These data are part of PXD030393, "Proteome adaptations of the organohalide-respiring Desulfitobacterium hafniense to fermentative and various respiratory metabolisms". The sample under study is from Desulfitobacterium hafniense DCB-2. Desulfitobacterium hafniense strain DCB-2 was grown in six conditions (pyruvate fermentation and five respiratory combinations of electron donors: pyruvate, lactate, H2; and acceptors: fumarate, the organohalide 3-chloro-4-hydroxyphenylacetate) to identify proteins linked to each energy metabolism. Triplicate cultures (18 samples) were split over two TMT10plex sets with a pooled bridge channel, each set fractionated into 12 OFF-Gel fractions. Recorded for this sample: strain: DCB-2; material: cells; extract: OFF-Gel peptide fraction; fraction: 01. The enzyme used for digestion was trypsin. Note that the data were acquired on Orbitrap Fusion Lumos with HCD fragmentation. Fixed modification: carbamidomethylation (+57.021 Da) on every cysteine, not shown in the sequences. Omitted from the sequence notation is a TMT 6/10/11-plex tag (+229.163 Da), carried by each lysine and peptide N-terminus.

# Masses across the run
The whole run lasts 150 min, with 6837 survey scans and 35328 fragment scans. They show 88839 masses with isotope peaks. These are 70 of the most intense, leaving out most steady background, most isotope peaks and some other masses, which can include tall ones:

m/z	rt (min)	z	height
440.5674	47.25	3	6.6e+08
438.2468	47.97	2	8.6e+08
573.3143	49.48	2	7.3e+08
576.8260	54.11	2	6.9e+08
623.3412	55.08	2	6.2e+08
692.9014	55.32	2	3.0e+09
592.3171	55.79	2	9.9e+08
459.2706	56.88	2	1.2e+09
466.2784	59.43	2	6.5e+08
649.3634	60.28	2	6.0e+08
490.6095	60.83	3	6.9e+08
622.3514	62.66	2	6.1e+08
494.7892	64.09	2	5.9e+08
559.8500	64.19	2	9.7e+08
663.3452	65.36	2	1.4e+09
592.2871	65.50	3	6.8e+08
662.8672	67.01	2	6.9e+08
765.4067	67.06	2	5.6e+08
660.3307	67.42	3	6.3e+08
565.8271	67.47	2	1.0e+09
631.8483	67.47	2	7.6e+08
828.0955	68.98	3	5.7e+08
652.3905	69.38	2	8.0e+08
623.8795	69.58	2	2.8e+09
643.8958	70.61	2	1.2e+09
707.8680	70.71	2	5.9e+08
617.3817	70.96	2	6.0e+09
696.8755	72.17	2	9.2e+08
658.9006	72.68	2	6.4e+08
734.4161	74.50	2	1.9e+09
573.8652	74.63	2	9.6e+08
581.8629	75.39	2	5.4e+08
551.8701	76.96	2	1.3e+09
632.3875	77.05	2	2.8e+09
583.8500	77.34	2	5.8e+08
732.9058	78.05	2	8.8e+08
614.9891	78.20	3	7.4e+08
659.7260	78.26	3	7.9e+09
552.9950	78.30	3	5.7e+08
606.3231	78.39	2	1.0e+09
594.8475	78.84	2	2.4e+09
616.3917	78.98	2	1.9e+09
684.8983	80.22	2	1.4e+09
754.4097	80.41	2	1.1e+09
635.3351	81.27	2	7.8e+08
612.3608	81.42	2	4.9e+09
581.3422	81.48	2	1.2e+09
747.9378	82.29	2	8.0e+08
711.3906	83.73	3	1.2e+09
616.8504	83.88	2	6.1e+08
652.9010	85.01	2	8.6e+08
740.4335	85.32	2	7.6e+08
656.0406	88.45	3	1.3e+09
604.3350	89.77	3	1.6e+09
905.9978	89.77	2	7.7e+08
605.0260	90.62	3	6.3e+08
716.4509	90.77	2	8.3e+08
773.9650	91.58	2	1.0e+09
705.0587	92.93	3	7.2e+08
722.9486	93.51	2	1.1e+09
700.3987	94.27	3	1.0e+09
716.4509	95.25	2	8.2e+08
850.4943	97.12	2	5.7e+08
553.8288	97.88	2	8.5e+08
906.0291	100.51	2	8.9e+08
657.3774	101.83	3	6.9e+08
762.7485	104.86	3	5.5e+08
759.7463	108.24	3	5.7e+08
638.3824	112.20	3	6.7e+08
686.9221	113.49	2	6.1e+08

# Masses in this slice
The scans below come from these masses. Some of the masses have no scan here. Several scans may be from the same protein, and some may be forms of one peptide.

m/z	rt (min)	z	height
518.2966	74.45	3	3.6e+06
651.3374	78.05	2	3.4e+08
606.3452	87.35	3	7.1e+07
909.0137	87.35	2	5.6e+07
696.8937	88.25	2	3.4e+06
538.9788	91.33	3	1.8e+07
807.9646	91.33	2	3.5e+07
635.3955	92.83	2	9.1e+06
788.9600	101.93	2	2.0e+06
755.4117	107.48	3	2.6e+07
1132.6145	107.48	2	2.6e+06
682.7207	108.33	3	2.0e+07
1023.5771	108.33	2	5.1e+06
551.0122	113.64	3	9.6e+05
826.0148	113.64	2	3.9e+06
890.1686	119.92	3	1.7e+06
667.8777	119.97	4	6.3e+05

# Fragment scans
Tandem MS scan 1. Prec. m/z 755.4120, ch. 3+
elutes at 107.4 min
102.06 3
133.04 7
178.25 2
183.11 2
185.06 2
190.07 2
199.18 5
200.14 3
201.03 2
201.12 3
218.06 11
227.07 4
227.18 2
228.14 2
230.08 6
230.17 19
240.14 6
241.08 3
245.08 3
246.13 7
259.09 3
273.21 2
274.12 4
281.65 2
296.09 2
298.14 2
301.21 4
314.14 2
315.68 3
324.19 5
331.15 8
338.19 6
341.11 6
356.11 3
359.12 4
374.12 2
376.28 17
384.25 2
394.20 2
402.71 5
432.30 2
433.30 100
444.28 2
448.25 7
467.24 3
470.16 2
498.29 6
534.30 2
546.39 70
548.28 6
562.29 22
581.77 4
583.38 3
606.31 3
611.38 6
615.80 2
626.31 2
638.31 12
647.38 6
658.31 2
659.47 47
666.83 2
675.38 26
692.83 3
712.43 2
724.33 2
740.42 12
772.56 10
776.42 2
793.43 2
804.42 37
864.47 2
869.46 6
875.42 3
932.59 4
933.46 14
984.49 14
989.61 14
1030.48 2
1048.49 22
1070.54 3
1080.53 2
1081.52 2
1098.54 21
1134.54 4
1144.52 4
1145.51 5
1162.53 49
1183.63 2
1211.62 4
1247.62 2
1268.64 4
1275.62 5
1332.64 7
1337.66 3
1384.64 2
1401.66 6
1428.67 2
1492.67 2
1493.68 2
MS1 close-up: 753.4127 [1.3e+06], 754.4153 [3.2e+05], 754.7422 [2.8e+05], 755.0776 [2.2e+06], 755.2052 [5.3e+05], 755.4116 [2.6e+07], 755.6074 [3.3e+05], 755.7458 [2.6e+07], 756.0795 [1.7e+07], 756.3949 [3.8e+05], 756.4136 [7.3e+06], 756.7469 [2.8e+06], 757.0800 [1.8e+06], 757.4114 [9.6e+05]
Rank 1: AM[Oxidation]NLEEDNIGCIILGK [firm, 99%]
Source protein: ATP synthase subunit alpha (atpA, B8FZ36)
Peaks accounted for: 376.28 y1+ +K | 433.30 y2+ +G | 546.39 y3+ +L | 659.47 y4+ +I | 772.56 y5+ +I | 932.59 y6+ +C | 989.61 y7+ +G | 301.21 b1+ +A | 448.25 b2+ +M[Oxidation] | 562.29 b3+ +N | 675.38 b4+ +L | 804.42 b5+ +E | 933.46 b6+ +E | 1048.49 b7+ +D | 1162.53 b8+ +N | 1275.62 b9+ +I | 1332.64 b10+ +G | 1492.67 b11+ +C | 384.25 b2-CH4SO+ | 498.29 b3-CH4SO+ | 611.38 b4-CH4SO+ | 740.42 b5-CH4SO+ | 869.46 b6-CH4SO+ | 984.49 b7-CH4SO+ | 1030.48 b7-H2O+ | 1098.54 b8-CH4SO+ | 1144.52 b8-H2O+ | 1145.51 b8-NH3+ | 1211.62 b9-CH4SO+ | 1268.64 b10-CH4SO+ | 1428.67 b11-CH4SO+ | 273.21 a1+ | 534.30 a3+ | 647.38 a4+ | 776.42 a5+ | 1134.54 a8+ | 1247.62 a9+ | 190.07 int(GC-CO) | 199.18 int(II-CO) | 200.14 int(NL-CO) | 218.06 int(GC) | 227.07 int(ED-H2O) | 227.18 int(II) | 228.14 int(NL) | 230.08 int(DN) | 241.08 int(EE-H2O) | 245.08 int(ED) | 246.13 int(CI-CO) | 259.09 int(EE) | 274.12 int(CI) | 331.15 int(IGC) | 341.11 int(EDN-H2O) | 356.11 int(EED-H2O) | 359.12 int(EDN) | 374.12 int(EED) | 102.06 imm. E | 133.04 imm. C(cam) | 230.17 intact tag | 1493.68 b11+ isotope

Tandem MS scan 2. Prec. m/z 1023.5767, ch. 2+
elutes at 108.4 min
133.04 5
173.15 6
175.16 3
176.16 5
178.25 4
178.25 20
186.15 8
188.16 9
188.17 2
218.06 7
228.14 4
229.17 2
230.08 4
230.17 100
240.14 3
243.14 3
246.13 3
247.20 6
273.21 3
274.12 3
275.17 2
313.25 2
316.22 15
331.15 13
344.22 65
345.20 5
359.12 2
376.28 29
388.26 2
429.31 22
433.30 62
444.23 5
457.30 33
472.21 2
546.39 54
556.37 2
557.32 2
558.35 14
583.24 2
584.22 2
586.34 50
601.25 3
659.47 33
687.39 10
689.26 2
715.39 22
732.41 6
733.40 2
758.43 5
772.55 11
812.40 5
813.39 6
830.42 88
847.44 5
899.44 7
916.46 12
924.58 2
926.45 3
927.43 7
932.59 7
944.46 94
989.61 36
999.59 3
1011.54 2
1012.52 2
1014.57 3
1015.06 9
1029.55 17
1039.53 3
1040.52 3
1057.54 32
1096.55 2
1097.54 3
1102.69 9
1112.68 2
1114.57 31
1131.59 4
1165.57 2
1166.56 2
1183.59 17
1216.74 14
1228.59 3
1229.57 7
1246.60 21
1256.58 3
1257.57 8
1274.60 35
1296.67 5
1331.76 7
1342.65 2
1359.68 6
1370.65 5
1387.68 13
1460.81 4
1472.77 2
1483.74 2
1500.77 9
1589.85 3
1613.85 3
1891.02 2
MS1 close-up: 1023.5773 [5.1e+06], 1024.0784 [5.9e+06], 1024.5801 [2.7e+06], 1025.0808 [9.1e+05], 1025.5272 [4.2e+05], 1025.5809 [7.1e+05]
Relative to scan 1, the neutral mass is about 218.08 Da lighter. The peaks in common include that scan's y1+, y2+, y3+, y4+, y5+, y6+ and y7+. Shifted by that mass: that scan's b3+ to 344.22 (b1+ here), b4+ to 457.30 (b2+ here), b5+ to 586.34 (b3+ here), b6+ to 715.39 (b4+ here), b7+ to 830.42 (b5+ here).
Rank 1: NLEEDNIGCIILGK [firm, 99%]
Source protein: ATP synthase subunit alpha (atpA, B8FZ36)
Peaks accounted for: 376.28 y1+ +K | 433.30 y2+ +G | 546.39 y3+ +L | 659.47 y4+ +I | 772.55 y5+ +I | 932.59 y6+ +C | 989.61 y7+ +G | 1102.69 y8+ +I | 1216.74 y9+ +N | 1331.76 y10+ +D | 1460.81 y11+ +E | 1589.85 y12+ +E | 344.22 b1+ +N | 457.30 b2+ +L | 586.34 b3+ +E | 715.39 b4+ +E | 830.42 b5+ +D | 944.46 b6+ +N | 1057.54 b7+ +I | 1114.57 b8+ +G | 1274.60 b9+ +C | 1387.68 b10+ +I | 1500.77 b11+ +I | 1613.85 b12+ +L | 812.40 b5-H2O+ | 813.39 b5-NH3+ | 926.45 b6-H2O+ | 927.43 b6-NH3+ | 1039.53 b7-H2O+ | 1040.52 b7-NH3+ | 1096.55 b8-H2O+ | 1097.54 b8-NH3+ | 1256.58 b9-H2O+ | 1257.57 b9-NH3+ | 1370.65 b10-NH3+ | 1483.74 b11-NH3+ | 316.22 a1+ | 429.31 a2+ | 558.35 a3+ | 687.39 a4+ | 916.46 a6+ | 1029.55 a7+ | 1246.60 a9+ | 1359.68 a10+ | 1472.77 a11+ | 1014.57 precursor-H2O++ | 1015.06 precursor-NH3++ | 218.06 int(GC) | 228.14 int(NI) | 230.08 int(DN) | 243.14 int(LE) | 246.13 int(CI-CO) | 274.12 int(CI) | 331.15 int(IGC) | 359.12 int(EDN) | 444.23 int(IGCI) | 472.21 int(EDNI) | 133.04 imm. C(cam) | 230.17 intact tag

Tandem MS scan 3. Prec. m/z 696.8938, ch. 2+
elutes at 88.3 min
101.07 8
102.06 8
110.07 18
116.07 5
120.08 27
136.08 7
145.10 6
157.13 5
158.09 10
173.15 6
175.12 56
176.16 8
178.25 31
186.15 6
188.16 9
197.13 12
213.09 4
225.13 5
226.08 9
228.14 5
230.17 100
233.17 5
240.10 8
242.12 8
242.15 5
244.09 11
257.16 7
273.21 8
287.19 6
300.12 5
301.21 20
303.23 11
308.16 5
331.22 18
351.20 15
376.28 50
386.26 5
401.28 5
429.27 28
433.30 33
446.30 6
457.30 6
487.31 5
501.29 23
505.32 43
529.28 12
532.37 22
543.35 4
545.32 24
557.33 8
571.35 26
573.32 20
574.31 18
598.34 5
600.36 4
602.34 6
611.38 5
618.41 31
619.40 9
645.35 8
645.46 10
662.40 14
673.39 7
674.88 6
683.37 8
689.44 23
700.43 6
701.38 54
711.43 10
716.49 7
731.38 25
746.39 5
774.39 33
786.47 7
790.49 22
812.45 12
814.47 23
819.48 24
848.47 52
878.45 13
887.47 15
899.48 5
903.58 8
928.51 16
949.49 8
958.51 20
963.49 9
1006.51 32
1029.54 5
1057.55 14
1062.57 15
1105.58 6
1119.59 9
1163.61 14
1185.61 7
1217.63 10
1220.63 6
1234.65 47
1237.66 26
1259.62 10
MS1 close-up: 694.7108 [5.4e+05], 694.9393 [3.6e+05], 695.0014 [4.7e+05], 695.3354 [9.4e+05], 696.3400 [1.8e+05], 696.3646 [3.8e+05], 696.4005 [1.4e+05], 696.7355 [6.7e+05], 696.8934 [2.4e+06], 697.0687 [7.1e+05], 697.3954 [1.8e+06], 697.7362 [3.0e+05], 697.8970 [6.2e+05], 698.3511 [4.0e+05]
Rank 1: TQDAEIAFLR [firm, 99%]
Source protein: Signal transduction histidine kinase, LytS (Dhaf_0494, B8FU12)
Peaks accounted for: 175.12 y1+ +R | 619.40 y5+ | 819.48 y7+ +AE | 1062.57 y9+ +QD | 331.22 b1+ +T | 574.31 b3+ +QD | 645.35 b4+ +A | 774.39 b5+ +E | 887.47 b6+ +I | 958.51 b7+ +A | 1105.58 b8+ +F | 158.09 y1-NH3+ | 303.23 a1+ | 746.39 a5+ | 101.07 imm. Q | 102.06 imm. E | 120.08 imm. F | 230.17 intact tag

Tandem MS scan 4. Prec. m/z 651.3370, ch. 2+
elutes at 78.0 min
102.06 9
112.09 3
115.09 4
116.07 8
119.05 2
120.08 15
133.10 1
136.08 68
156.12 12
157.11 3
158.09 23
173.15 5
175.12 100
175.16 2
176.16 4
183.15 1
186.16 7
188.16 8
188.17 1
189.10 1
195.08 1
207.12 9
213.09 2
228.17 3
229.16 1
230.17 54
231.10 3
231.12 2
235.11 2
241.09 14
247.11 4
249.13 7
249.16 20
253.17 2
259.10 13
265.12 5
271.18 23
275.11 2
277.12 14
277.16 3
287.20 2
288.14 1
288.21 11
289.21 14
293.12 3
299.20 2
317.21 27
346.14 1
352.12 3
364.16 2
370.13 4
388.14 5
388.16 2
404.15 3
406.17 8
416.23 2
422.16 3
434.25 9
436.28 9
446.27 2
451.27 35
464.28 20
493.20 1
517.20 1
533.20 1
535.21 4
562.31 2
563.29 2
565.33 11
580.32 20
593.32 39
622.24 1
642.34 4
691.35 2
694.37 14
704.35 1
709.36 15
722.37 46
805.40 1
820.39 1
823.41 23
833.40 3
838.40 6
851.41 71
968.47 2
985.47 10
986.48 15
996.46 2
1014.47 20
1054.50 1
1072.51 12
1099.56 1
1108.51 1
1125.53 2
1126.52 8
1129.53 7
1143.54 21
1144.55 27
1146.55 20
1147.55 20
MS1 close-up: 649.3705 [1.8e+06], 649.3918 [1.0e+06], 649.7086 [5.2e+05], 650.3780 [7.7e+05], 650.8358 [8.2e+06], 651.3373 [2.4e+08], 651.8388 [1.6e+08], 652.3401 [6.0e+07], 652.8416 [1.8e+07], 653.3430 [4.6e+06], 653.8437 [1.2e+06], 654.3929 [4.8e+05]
Rank 1: SFEEEYLR [firm, 99%]
Source protein: ATP synthase subunit alpha (atpA, B8FZ36)
Peaks accounted for: 175.12 y1+ +R | 288.21 y2+ +L | 451.27 y3+ +Y | 580.32 y4+ +E | 709.36 y5+ +E | 838.40 y6+ +E | 985.47 y7+ +F | 317.21 b1+ +S | 464.28 b2+ +F | 593.32 b3+ +E | 722.37 b4+ +E | 851.41 b5+ +E | 1014.47 b6+ +Y | 157.11 y1-H2O+ | 158.09 y1-NH3+ | 271.18 y2-NH3+ | 434.25 y3-NH3+ | 562.31 y4-H2O+ | 563.29 y4-NH3+ | 691.35 y5-H2O+ | 820.39 y6-H2O+ | 446.27 b2-H2O+ | 704.35 b4-H2O+ | 833.40 b5-H2O+ | 996.46 b6-H2O+ | 289.21 a1+ | 436.28 a2+ | 565.33 a3+ | 694.37 a4+ | 823.41 a5+ | 986.48 a6+ | 642.34 precursor-H2O++ | 231.10 int(EE-CO) | 241.09 int(EE-H2O) | 249.13 int(FE-CO) | 249.16 int(YL-CO) | 259.10 int(EE) | 265.12 int(EY-CO) | 275.11 int(EY-H2O) | 277.12 int(FE) | 277.16 int(YL) | 293.12 int(EY) | 370.13 int(EEE-H2O) | 388.14 int(EEE) | 388.16 int(FEE-H2O) | 404.15 int(EEY-H2O) | 406.17 int(FEE) | 422.16 int(EEY) | 535.21 int(FEEE) | 102.06 imm. E | 112.09 imm. R-NH3 | 120.08 imm. F | 136.08 imm. Y | 230.17 intact tag

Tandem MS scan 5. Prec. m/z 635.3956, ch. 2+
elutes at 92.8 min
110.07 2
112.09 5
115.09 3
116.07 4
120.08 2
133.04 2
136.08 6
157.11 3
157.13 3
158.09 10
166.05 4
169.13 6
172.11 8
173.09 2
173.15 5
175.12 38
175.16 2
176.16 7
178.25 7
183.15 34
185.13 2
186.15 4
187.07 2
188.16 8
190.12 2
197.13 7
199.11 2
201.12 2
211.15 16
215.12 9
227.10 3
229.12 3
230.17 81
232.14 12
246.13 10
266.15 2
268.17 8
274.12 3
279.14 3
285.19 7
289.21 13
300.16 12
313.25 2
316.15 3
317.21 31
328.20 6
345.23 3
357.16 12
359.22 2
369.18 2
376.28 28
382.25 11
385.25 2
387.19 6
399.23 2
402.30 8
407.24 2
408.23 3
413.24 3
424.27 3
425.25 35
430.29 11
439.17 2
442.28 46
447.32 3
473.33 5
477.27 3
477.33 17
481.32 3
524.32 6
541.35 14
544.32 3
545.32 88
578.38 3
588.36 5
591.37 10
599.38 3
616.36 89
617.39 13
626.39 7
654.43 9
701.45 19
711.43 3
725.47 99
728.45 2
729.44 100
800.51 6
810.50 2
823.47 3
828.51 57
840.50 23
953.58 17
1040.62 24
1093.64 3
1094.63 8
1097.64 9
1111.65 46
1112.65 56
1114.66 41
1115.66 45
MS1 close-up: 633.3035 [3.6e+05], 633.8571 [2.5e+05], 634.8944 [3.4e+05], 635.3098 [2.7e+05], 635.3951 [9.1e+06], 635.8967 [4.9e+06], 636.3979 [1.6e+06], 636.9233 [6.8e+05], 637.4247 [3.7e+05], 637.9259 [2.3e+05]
Rank 1: SIDAIVPIGR [firm, 99%]
Source protein: ATP synthase subunit alpha (atpA, B8FZ36)
Peaks accounted for: 175.12 y1+ +R | 232.14 y2+ +G | 345.23 y3+ +I | 442.28 y4+ +P | 541.35 y5+ +V | 654.43 y6+ +I | 725.47 y7+ +A | 840.50 y8+ +D | 953.58 y9+ +I | 317.21 b1+ +S | 430.29 b2+ +I | 545.32 b3+ +D | 616.36 b4+ +A | 729.44 b5+ +I | 828.51 b6+ +V | 157.11 y1-H2O+ | 158.09 y1-NH3+ | 215.12 y2-NH3+ | 328.20 y3-NH3+ | 424.27 y4-H2O+ | 425.25 y4-NH3+ | 524.32 y5-NH3+ | 823.47 y8-NH3+ | 711.43 b5-H2O+ | 810.50 b6-H2O+ | 289.21 a1+ | 402.30 a2+ | 588.36 a4+ | 701.45 a5+ | 800.51 a6+ | 626.39 precursor-H2O++ | 157.13 int(AI-CO) | 169.13 int(VP-CO) | 183.15 int(PI-CO) | 185.13 int(AI) | 187.07 int(DA) | 197.13 int(VP) | 201.12 int(ID-CO) | 211.15 int(PI) | 229.12 int(ID) | 268.17 int(PIG) | 300.16 int(IDA) | 399.23 int(DAIV) | 413.24 int(IDAI) | 112.09 imm. R-NH3 | 230.17 intact tag

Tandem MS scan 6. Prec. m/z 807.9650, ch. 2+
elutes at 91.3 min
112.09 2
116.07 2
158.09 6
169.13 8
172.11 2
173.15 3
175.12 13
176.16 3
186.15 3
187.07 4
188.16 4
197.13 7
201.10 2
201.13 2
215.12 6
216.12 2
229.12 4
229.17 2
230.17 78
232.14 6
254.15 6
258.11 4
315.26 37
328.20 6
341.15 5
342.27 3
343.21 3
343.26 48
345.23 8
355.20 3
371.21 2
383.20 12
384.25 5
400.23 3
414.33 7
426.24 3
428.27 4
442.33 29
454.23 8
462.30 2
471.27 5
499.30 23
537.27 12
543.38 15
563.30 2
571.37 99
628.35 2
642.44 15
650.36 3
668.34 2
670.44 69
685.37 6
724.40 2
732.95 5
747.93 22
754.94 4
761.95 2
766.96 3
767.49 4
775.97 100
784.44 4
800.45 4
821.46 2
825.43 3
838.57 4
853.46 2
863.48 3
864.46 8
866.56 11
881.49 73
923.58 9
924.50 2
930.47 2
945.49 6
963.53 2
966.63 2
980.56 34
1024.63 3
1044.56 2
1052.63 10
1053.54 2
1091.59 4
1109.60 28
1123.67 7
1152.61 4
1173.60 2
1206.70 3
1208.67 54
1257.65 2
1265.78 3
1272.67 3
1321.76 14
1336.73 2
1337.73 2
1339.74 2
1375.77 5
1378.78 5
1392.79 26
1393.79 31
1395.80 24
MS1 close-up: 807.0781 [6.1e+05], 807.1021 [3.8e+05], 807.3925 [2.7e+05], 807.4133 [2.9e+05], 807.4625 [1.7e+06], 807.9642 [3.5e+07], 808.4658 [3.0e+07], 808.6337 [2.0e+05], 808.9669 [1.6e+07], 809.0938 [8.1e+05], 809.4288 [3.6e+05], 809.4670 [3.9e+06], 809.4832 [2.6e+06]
Rank 1: IVEVPVGEAM[Oxidation]IGR [firm, 99%]
Source protein: ATP synthase subunit alpha (atpA, B8FZ36)
Peaks accounted for: 175.12 y1+ +R | 232.14 y2+ +G | 345.23 y3+ +I | 563.30 y5+ +AM[Oxidation] | 945.49 y9+ | 1044.56 y10+ +V | 1173.60 y11+ +E | 1272.67 y12+ +V | 343.26 b1+ +I | 442.33 b2+ +V | 571.37 b3+ +E | 670.44 b4+ +V | 767.49 b5+ +P | 866.56 b6+ +V | 923.58 b7+ +G | 1052.63 b8+ +E | 1123.67 b9+ +A | 158.09 y1-NH3+ | 215.12 y2-NH3+ | 328.20 y3-NH3+ | 428.27 y4-CH4SO+ | 499.30 y5-CH4SO+ | 628.35 y6-CH4SO+ | 685.37 y7-CH4SO+ | 784.44 y8-CH4SO+ | 881.49 y9-CH4SO+ | 980.56 y10-CH4SO+ | 1109.60 y11-CH4SO+ | 1208.67 y12-CH4SO+ | 1206.70 b10-CH4SO+ | 315.26 a1+ | 414.33 a2+ | 543.38 a3+ | 642.44 a4+ | 838.57 a6+ | 1024.63 a8+ | 775.97 precursor-CH4SO++ | 254.15 int(PVG) | 258.11 int(GEA) | 383.20 int(PVGE) | 454.23 int(PVGEA) | 112.09 imm. R-NH3 | 230.17 intact tag

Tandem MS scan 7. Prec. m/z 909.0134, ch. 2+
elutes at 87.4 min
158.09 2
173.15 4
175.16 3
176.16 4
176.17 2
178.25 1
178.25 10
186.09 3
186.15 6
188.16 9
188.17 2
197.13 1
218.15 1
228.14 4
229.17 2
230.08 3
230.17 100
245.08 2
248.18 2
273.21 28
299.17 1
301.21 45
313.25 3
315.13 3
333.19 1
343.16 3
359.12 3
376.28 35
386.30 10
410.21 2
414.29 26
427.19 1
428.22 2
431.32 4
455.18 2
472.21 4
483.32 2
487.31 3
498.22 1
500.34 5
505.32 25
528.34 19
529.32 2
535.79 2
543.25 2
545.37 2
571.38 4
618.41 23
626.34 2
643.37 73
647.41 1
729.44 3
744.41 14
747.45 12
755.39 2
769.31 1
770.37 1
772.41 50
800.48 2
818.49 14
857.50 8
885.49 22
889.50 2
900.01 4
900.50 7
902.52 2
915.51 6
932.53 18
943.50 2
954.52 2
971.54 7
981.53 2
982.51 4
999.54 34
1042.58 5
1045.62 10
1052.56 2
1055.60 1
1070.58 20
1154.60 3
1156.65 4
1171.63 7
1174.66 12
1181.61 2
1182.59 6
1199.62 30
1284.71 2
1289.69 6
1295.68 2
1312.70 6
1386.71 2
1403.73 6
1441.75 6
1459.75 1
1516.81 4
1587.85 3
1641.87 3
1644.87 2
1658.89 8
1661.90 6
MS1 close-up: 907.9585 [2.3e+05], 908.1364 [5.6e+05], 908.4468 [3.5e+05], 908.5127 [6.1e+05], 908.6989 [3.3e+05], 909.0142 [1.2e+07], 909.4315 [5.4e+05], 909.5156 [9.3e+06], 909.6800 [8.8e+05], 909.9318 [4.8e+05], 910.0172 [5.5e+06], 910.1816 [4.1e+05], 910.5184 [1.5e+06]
Rank 1: ALNDELNAEIEK [firm, 99%]
Source protein: ATP synthase subunit alpha (atpA, B8FZ36)
Peaks accounted for: 376.28 y1+ +K | 505.32 y2+ +E | 618.41 y3+ +I | 747.45 y4+ +E | 818.49 y5+ +A | 932.53 y6+ +N | 1045.62 y7+ +L | 1174.66 y8+ +E | 1289.69 y9+ +D | 1403.73 y10+ +N | 1516.81 y11+ +L | 301.21 b1+ +A | 414.29 b2+ +L | 528.34 b3+ +N | 643.37 b4+ +D | 772.41 b5+ +E | 885.49 b6+ +L | 999.54 b7+ +N | 1070.58 b8+ +A | 1199.62 b9+ +E | 1312.70 b10+ +I | 1441.75 b11+ +E | 487.31 y2-H2O+ | 729.44 y4-H2O+ | 800.48 y5-H2O+ | 915.51 y6-NH3+ | 1156.65 y8-H2O+ | 1386.71 y10-NH3+ | 626.34 b4-NH3+ | 755.39 b5-NH3+ | 981.53 b7-H2O+ | 982.51 b7-NH3+ | 1052.56 b8-H2O+ | 1181.61 b9-H2O+ | 1182.59 b9-NH3+ | 1295.68 b10-NH3+ | 273.21 a1+ | 386.30 a2+ | 500.34 a3+ | 744.41 a5+ | 857.50 a6+ | 971.54 a7+ | 1042.58 a8+ | 1171.63 a9+ | 1284.71 a10+ | 900.01 precursor-H2O++ | 900.50 precursor-NH3++ | 158.09 int(NA-CO) | 186.09 int(NA) | 228.14 int(LN) | 230.08 int(ND) | 245.08 int(DE) | 299.17 int(LNA) | 315.13 int(NAE) | 343.16 int(LND) | 359.12 int(NDE) | 428.22 int(ELNA) | 472.21 int(LNDE) | 230.17 intact tag

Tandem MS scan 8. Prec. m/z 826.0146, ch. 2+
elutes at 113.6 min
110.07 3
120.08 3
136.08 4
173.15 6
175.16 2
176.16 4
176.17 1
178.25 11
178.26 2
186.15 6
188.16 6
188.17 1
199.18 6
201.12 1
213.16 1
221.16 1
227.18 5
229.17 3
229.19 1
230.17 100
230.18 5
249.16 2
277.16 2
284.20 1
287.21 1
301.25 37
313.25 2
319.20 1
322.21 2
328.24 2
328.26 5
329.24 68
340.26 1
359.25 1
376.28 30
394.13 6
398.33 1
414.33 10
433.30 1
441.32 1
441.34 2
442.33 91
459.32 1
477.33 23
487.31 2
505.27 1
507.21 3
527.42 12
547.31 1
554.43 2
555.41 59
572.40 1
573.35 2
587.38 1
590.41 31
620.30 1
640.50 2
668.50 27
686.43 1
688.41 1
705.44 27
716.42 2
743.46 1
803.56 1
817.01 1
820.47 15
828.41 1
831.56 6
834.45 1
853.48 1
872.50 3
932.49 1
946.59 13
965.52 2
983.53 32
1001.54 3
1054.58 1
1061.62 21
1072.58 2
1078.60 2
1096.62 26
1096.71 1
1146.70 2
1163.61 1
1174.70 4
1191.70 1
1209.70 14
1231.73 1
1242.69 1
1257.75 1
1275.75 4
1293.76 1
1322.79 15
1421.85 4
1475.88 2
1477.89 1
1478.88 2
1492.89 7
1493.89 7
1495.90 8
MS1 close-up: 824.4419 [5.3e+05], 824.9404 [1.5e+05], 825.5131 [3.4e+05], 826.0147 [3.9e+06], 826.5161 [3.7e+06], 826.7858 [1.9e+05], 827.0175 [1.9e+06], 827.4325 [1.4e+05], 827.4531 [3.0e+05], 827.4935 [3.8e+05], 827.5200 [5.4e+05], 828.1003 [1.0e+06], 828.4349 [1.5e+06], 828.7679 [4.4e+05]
Rank 1: VLIIYDDLTK [firm, 99%]
Source protein: ATP synthase subunit alpha (atpA, B8FZ36)
Peaks accounted for: 376.28 y1+ +K | 477.33 y2+ +T | 590.41 y3+ +L | 705.44 y4+ +D | 820.47 y5+ +D | 983.53 y6+ +Y | 1096.62 y7+ +I | 1209.70 y8+ +I | 1322.79 y9+ +L | 329.24 b1+ +V | 442.33 b2+ +L | 555.41 b3+ +I | 668.50 b4+ +I | 831.56 b5+ +Y | 946.59 b6+ +D | 1061.62 b7+ +D | 1174.70 b8+ +L | 1275.75 b9+ +T | 359.25 y1-NH3+ | 459.32 y2-H2O+ | 572.40 y3-H2O+ | 688.41 y4-NH3+ | 965.52 y6-H2O+ | 1078.60 y7-H2O+ | 1191.70 y8-H2O+ | 1257.75 b9-H2O+ | 301.25 a1+ | 414.33 a2+ | 527.42 a3+ | 640.50 a4+ | 803.56 a5+ | 1146.70 a8+ | 817.01 precursor-H2O++ | 199.18 int(LI-CO) | 227.18 int(LI) | 249.16 int(IY-CO) | 277.16 int(IY) | 340.26 int(LII) | 394.13 int(YDD) | 505.27 int(IIYD) | 507.21 int(IYDD) | 136.08 imm. Y | 230.17 intact tag

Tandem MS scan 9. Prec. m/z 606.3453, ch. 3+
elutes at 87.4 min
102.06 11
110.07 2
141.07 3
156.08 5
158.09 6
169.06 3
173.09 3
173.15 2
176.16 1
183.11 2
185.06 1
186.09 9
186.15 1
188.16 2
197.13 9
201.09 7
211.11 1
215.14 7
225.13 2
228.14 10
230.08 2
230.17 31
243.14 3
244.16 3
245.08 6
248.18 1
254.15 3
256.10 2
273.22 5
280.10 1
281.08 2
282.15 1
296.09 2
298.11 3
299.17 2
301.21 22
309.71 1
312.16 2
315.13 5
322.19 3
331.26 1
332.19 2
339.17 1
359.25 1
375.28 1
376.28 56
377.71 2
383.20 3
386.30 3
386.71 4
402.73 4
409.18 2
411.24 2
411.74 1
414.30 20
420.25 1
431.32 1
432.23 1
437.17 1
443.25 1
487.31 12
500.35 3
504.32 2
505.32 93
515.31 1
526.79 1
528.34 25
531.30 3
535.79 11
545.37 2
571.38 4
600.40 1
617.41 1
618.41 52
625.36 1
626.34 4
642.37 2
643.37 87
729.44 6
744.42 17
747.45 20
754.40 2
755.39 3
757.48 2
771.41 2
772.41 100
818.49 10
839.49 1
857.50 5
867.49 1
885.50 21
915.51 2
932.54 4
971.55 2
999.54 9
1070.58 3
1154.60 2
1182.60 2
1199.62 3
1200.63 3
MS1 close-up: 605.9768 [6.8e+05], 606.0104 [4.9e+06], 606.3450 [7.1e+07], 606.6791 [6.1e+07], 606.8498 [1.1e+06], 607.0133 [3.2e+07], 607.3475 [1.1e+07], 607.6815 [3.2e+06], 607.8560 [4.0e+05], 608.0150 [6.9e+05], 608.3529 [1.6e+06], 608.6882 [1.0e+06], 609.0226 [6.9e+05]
Same neutral mass as scan 7, in a different charge state and at about the same time. Recurring here: scan 7's b8+, b9+, y1+, y2+, y3+, y4+, y5+ and y6+.
Rank 1: ALNDELNAEIEK [firm, 99%]
Source protein: ATP synthase subunit alpha (atpA, B8FZ36)
Peaks accounted for: 376.28 y1+ +K | 505.32 y2+ +E | 618.41 y3+ +I | 309.71 y3++ | 747.45 y4+ +E | 818.49 y5+ +A | 932.54 y6+ +N | 301.21 b1+ +A | 414.30 b2+ +L | 528.34 b3+ +N | 643.37 b4+ +D | 772.41 b5+ +E | 885.50 b6+ +L | 999.54 b7+ +N | 1070.58 b8+ +A | 1199.62 b9+ +E | 359.25 y1-NH3+ | 487.31 y2-H2O+ | 244.16 y2-H2O++ | 600.40 y3-H2O+ | 729.44 y4-H2O+ | 915.51 y6-NH3+ | 625.36 b4-H2O+ | 626.34 b4-NH3+ | 754.40 b5-H2O+ | 755.39 b5-NH3+ | 867.49 b6-H2O+ | 1182.60 b9-NH3+ | 273.22 a1+ | 386.30 a2+ | 500.35 a3+ | 744.42 a5+ | 857.50 a6+ | 971.55 a7+ | 158.09 int(NA-CO) | 173.09 int(AE-CO) | 186.09 int(NA) | 201.09 int(AE) | 215.14 int(EL-CO) | 225.13 int(EL-H2O) | 228.14 int(LN) | 230.08 int(ND) | 243.14 int(EL) | 245.08 int(DE) | 299.17 int(LNA) | 315.13 int(NAE) | 102.06 imm. E | 230.17 intact tag | 1200.63 b9+ isotope

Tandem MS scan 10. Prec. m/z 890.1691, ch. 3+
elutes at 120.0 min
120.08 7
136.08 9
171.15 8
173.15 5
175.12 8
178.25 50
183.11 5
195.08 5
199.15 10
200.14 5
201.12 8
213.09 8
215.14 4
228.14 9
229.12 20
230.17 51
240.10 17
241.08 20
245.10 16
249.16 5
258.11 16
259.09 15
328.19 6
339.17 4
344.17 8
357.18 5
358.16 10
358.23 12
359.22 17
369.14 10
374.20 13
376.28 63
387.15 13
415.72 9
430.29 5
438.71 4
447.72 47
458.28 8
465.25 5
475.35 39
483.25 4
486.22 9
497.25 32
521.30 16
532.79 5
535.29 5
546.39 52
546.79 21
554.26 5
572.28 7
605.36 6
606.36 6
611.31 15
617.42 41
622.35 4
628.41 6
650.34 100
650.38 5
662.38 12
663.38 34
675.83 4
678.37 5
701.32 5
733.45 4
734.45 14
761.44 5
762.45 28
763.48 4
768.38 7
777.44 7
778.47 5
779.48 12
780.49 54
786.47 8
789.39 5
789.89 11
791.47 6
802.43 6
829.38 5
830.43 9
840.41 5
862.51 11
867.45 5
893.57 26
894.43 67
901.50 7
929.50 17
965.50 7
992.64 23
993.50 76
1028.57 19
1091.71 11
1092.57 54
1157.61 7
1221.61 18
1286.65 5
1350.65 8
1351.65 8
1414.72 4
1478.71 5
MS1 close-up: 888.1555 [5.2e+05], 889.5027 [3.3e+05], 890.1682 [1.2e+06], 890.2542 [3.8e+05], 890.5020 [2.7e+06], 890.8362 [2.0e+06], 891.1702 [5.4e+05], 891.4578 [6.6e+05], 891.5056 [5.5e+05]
Rank 1: QYEPM[Oxidation]VVEEQVVVLYAAVK [firm, 99%]
Source protein: ATP synthase subunit alpha (atpA, B8FZ36)
Peaks accounted for: 376.28 y1+ +K | 475.35 y2+ +V | 546.39 y3+ +A | 617.42 y4+ +A | 780.49 y5+ +Y | 893.57 y6+ +L | 992.64 y7+ +V | 1091.71 y8+ +V | 358.23 b1+ +Q | 521.30 b2+ +Y | 650.34 b3+ +E | 894.43 b5+ +PM[Oxidation] | 993.50 b6+ +V | 1092.57 b7+ +V | 1221.61 b8+ +E | 1350.65 b9+ +E | 1478.71 b10+ +Q | 830.43 b5-CH4SO+ | 929.50 b6-CH4SO+ | 1028.57 b7-CH4SO+ | 1157.61 b8-CH4SO+ | 1286.65 b9-CH4SO+ | 1414.72 b10-CH4SO+ | 622.35 a3+ | 965.50 a6+ | 171.15 int(VV-CO) | 199.15 int(VV) | 200.14 int(QV-CO) | 201.12 int(VE-CO) | 228.14 int(QV) | 229.12 int(VE) | 240.10 int(EQ-H2O) | 241.08 int(EE-H2O) | 245.10 int(PM[Oxidation]) | 258.11 int(EQ) | 259.09 int(EE) | 328.19 int(VVE) | 339.17 int(EQV-H2O) | 344.17 int(PM[Oxidation]V) | 357.18 int(EQV) | 358.16 int(VEE) | 369.14 int(EEQ-H2O) | 387.15 int(EEQ) | 486.22 int(VEEQ) | 572.28 int(PM[Oxidation]VVE) | 701.32 int(PM[Oxidation]VVEE) | 136.08 imm. Y | 230.17 intact tag | 1351.65 b9+ isotope

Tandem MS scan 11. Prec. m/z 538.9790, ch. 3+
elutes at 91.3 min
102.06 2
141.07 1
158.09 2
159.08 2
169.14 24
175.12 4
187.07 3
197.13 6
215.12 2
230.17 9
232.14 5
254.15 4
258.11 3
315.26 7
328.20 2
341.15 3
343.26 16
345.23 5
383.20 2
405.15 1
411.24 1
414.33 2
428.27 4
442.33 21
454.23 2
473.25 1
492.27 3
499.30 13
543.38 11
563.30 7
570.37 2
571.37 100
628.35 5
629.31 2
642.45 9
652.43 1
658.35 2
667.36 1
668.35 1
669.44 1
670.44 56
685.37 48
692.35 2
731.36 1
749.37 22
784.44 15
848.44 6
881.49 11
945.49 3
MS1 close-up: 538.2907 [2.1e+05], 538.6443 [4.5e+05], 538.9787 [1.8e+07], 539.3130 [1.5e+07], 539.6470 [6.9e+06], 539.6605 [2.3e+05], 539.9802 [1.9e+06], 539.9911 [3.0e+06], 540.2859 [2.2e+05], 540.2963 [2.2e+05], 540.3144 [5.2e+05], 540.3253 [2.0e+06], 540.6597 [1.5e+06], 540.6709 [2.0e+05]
The same neutral mass as scan 6, at another charge and at about the same time. Shared peaks include that scan's b2+, b3+, b4+, y1+, y2+, y3+, y5+ and y9+.
Rank 1: IVEVPVGEAM[Oxidation]IGR [firm, 99%]
Source protein: ATP synthase subunit alpha (atpA, B8FZ36)
Peaks accounted for: 175.12 y1+ +R | 232.14 y2+ +G | 345.23 y3+ +I | 492.27 y4+ +M[Oxidation] | 563.30 y5+ +A | 692.35 y6+ +E | 749.37 y7+ +G | 848.44 y8+ +V | 945.49 y9+ +P | 473.25 y9++ | 343.26 b1+ +I | 442.33 b2+ +V | 571.37 b3+ +E | 670.44 b4+ +V | 158.09 y1-NH3+ | 215.12 y2-NH3+ | 328.20 y3-NH3+ | 428.27 y4-CH4SO+ | 499.30 y5-CH4SO+ | 628.35 y6-CH4SO+ | 685.37 y7-CH4SO+ | 731.36 y7-H2O+ | 784.44 y8-CH4SO+ | 881.49 y9-CH4SO+ | 652.43 b4-H2O+ | 315.26 a1+ | 414.33 a2+ | 543.38 a3+ | 642.45 a4+ | 159.08 int(GE-CO) | 169.14 int(VP-CO) | 187.07 int(GE) | 197.13 int(VP) | 254.15 int(PVG) | 258.11 int(GEA) | 383.20 int(PVGE) | 405.15 int(GEAM[Oxidation]) | 454.23 int(PVGEA) | 102.06 imm. E | 230.17 intact tag

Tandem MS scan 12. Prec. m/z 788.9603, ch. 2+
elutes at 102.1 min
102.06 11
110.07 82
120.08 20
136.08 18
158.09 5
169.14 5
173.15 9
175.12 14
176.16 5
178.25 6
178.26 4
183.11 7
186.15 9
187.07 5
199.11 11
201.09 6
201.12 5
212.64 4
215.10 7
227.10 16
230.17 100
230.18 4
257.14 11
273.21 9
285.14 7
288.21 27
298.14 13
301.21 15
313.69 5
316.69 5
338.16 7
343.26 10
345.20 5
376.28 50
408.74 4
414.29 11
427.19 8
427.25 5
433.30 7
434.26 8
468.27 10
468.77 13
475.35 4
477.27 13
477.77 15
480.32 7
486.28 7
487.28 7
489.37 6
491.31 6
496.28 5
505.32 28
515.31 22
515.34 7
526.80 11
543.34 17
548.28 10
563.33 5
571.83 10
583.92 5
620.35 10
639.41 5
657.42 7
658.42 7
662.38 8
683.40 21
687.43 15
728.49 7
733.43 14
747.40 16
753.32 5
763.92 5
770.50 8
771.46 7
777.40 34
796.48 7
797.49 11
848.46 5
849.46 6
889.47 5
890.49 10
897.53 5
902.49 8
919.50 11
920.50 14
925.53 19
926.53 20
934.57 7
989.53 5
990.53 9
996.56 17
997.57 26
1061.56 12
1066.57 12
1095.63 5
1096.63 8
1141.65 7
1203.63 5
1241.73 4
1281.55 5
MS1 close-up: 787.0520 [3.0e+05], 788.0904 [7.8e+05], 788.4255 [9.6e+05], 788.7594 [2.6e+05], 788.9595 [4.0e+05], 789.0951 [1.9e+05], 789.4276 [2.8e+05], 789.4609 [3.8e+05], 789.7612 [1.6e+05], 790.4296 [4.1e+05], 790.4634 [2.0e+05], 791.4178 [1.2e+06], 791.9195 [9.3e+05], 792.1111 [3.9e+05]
Rank 1: GFLDDIPVDK [good, 90%]
Source protein: ATP synthase subunit alpha (atpA, B8FZ36)
Peaks accounted for: 376.28 y1+ +K | 491.31 y2+ +D | 687.43 y4+ +PV | 434.26 b2+ +GF | 662.38 b4+ +LD | 777.40 b5+ +D | 890.49 b6+ +I | 897.53 y6-H2O+ | 563.33 y8-H2O++ | 120.08 imm. F | 230.17 intact tag
Further peaks fit a co-eluting peptide: ALEM[Oxidation]GLEAVHFADLDEK [z=3] - 414.29 b2+ | 505.32 y2+ | 543.34 b3+ | 620.35 y3+ | 733.43 y4+ | 747.40 b5+ | 848.46 y5+ | 919.50 y6+ | 989.53 b7+ | 1066.57 y7+ | 1203.63 y8+

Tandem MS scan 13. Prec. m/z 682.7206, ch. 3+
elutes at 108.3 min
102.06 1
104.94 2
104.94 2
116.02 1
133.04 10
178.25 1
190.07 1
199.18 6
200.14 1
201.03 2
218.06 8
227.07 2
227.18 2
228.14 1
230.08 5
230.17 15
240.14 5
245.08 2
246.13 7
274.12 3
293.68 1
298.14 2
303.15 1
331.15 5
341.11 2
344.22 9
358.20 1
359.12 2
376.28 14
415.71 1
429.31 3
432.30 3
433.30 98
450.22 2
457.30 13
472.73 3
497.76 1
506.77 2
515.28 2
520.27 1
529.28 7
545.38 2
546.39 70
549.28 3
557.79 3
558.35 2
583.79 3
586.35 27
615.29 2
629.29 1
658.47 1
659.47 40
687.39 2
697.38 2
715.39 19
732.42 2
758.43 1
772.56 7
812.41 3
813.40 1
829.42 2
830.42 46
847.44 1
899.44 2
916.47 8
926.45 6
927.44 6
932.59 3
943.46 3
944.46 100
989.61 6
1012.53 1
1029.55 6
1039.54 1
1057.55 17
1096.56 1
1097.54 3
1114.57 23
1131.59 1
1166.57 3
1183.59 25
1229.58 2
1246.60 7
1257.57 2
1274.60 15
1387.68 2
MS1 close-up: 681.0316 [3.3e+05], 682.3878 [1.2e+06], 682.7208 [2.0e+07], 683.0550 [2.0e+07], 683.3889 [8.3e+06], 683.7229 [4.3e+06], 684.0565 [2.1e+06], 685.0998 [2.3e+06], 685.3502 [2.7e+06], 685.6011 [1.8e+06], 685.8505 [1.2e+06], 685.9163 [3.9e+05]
Same neutral mass as scan 2, at another charge and at about the same time. The peaks in common include that scan's b10+, y1+, y2+, y3+, y4+, y5+, y6+ and y7+.
Rank 1: NLEEDNIGCIILGK [firm, 99%]
Source protein: ATP synthase subunit alpha (atpA, B8FZ36)
Peaks accounted for: 376.28 y1+ +K | 433.30 y2+ +G | 546.39 y3+ +L | 659.47 y4+ +I | 772.56 y5+ +I | 932.59 y6+ +C | 989.61 y7+ +G | 344.22 b1+ +N | 457.30 b2+ +L | 586.35 b3+ +E | 715.39 b4+ +E | 830.42 b5+ +D | 944.46 b6+ +N | 1057.55 b7+ +I | 1114.57 b8+ +G | 1274.60 b9+ +C | 1387.68 b10+ +I | 697.38 b4-H2O+ | 812.41 b5-H2O+ | 813.40 b5-NH3+ | 926.45 b6-H2O+ | 927.44 b6-NH3+ | 1039.54 b7-H2O+ | 1096.56 b8-H2O+ | 1097.54 b8-NH3+ | 1257.57 b9-NH3+ | 429.31 a2+ | 558.35 a3+ | 687.39 a4+ | 916.47 a6+ | 1029.55 a7+ | 1246.60 a9+ | 190.07 int(GC-CO) | 199.18 int(II-CO) | 200.14 int(NI-CO) | 218.06 int(GC) | 227.07 int(ED-H2O) | 227.18 int(II) | 228.14 int(NI) | 230.08 int(DN) | 245.08 int(ED) | 246.13 int(CI-CO) | 274.12 int(CI) | 331.15 int(IGC) | 341.11 int(EDN-H2O) | 359.12 int(EDN) | 102.06 imm. E | 133.04 imm. C(cam) | 230.17 intact tag

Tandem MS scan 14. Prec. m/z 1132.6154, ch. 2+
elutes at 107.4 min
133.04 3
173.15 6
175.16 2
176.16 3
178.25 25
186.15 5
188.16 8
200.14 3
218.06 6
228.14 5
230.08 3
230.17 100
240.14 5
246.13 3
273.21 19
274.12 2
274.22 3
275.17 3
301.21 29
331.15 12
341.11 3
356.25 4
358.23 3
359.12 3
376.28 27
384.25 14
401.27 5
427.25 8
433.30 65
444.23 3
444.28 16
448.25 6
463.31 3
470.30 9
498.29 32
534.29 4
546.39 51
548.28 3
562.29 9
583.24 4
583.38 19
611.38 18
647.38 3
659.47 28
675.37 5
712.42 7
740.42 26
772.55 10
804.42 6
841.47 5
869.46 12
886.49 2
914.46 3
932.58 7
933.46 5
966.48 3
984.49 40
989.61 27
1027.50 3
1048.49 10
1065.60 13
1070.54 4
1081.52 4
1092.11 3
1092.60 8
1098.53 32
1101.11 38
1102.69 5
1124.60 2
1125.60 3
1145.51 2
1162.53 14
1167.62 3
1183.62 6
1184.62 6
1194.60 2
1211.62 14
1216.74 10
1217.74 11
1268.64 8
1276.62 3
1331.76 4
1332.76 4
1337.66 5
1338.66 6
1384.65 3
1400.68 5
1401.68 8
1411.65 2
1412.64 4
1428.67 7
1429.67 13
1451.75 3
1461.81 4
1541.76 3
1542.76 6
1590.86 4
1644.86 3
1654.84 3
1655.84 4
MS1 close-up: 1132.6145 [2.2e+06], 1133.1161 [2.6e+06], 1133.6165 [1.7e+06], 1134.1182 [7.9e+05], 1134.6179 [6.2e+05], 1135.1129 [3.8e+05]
The same neutral mass as scan 1, in a different charge state and at about the same time. Shared peaks include that scan's b8+, y1+, y2+, y3+, y4+, y5+, y6+ and y7+.
Rank 1: AM[Oxidation]NLEEDNIGCIILGK [firm, 99%]
Source protein: ATP synthase subunit alpha (atpA, B8FZ36)
Peaks accounted for: 376.28 y1+ +K | 433.30 y2+ +G | 546.39 y3+ +L | 659.47 y4+ +I | 772.55 y5+ +I | 932.58 y6+ +C | 989.61 y7+ +G | 1102.69 y8+ +I | 1216.74 y9+ +N | 1331.76 y10+ +D | 301.21 b1+ +A | 448.25 b2+ +M[Oxidation] | 562.29 b3+ +N | 675.37 b4+ +L | 804.42 b5+ +E | 933.46 b6+ +E | 1048.49 b7+ +D | 1162.53 b8+ +N | 384.25 b2-CH4SO+ | 498.29 b3-CH4SO+ | 611.38 b4-CH4SO+ | 740.42 b5-CH4SO+ | 869.46 b6-CH4SO+ | 984.49 b7-CH4SO+ | 1098.53 b8-CH4SO+ | 1145.51 b8-NH3+ | 1211.62 b9-CH4SO+ | 1268.64 b10-CH4SO+ | 1428.67 b11-CH4SO+ | 1541.76 b12-CH4SO+ | 1654.84 b13-CH4SO+ | 273.21 a1+ | 534.29 a3+ | 647.38 a4+ | 331.15 int(IGC) | 341.11 int(EDN-H2O) | 359.12 int(EDN) | 444.23 int(IGCI) | 133.04 imm. C(cam) | 230.17 intact tag | 1217.74 y9+ isotope | 1332.76 y10+ isotope | 1429.67 b11-CH4SO+ isotope | 1655.84 b13-CH4SO+ isotope

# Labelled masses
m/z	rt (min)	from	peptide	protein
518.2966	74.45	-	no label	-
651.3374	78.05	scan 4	SFEEEYLR	atpA
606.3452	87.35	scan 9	ALNDELNAEIEK	atpA
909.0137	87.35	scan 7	ALNDELNAEIEK	atpA
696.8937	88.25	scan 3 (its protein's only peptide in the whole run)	TQDAEIAFLR	Signal transduction histidine kinase, LytS (B8FU12) (rests on one peptide)
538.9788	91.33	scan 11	IVEVPVGEAM[Oxidation]IGR	atpA
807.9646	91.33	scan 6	IVEVPVGEAM[Oxidation]IGR	atpA
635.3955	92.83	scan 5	SIDAIVPIGR	atpA
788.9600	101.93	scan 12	GFLDDIPVDK	atpA
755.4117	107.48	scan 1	AM[Oxidation]NLEEDNIGCIILGK	atpA
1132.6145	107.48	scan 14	AM[Oxidation]NLEEDNIGCIILGK	atpA
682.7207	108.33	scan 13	NLEEDNIGCIILGK	atpA
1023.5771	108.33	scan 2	NLEEDNIGCIILGK	atpA
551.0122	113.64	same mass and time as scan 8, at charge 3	VLIIYDDLTK	atpA
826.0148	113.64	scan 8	VLIIYDDLTK	atpA
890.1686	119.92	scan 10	QYEPM[Oxidation]VVEEQVVVLYAAVK	atpA
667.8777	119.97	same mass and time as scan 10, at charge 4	QYEPM[Oxidation]VVEEQVVVLYAAVK	atpA

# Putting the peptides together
- Scans 1, 2, 4, 5, 6, 7, 8, 9, 10, 11, 12, 13 and 14: 9 peptides of ATP synthase subunit alpha (atpA, B8FZ36). These scans cover residues 63-78, 94-106, 152-161, 256-265, 424-452, 455-462 and 480-491 of its 502 residues.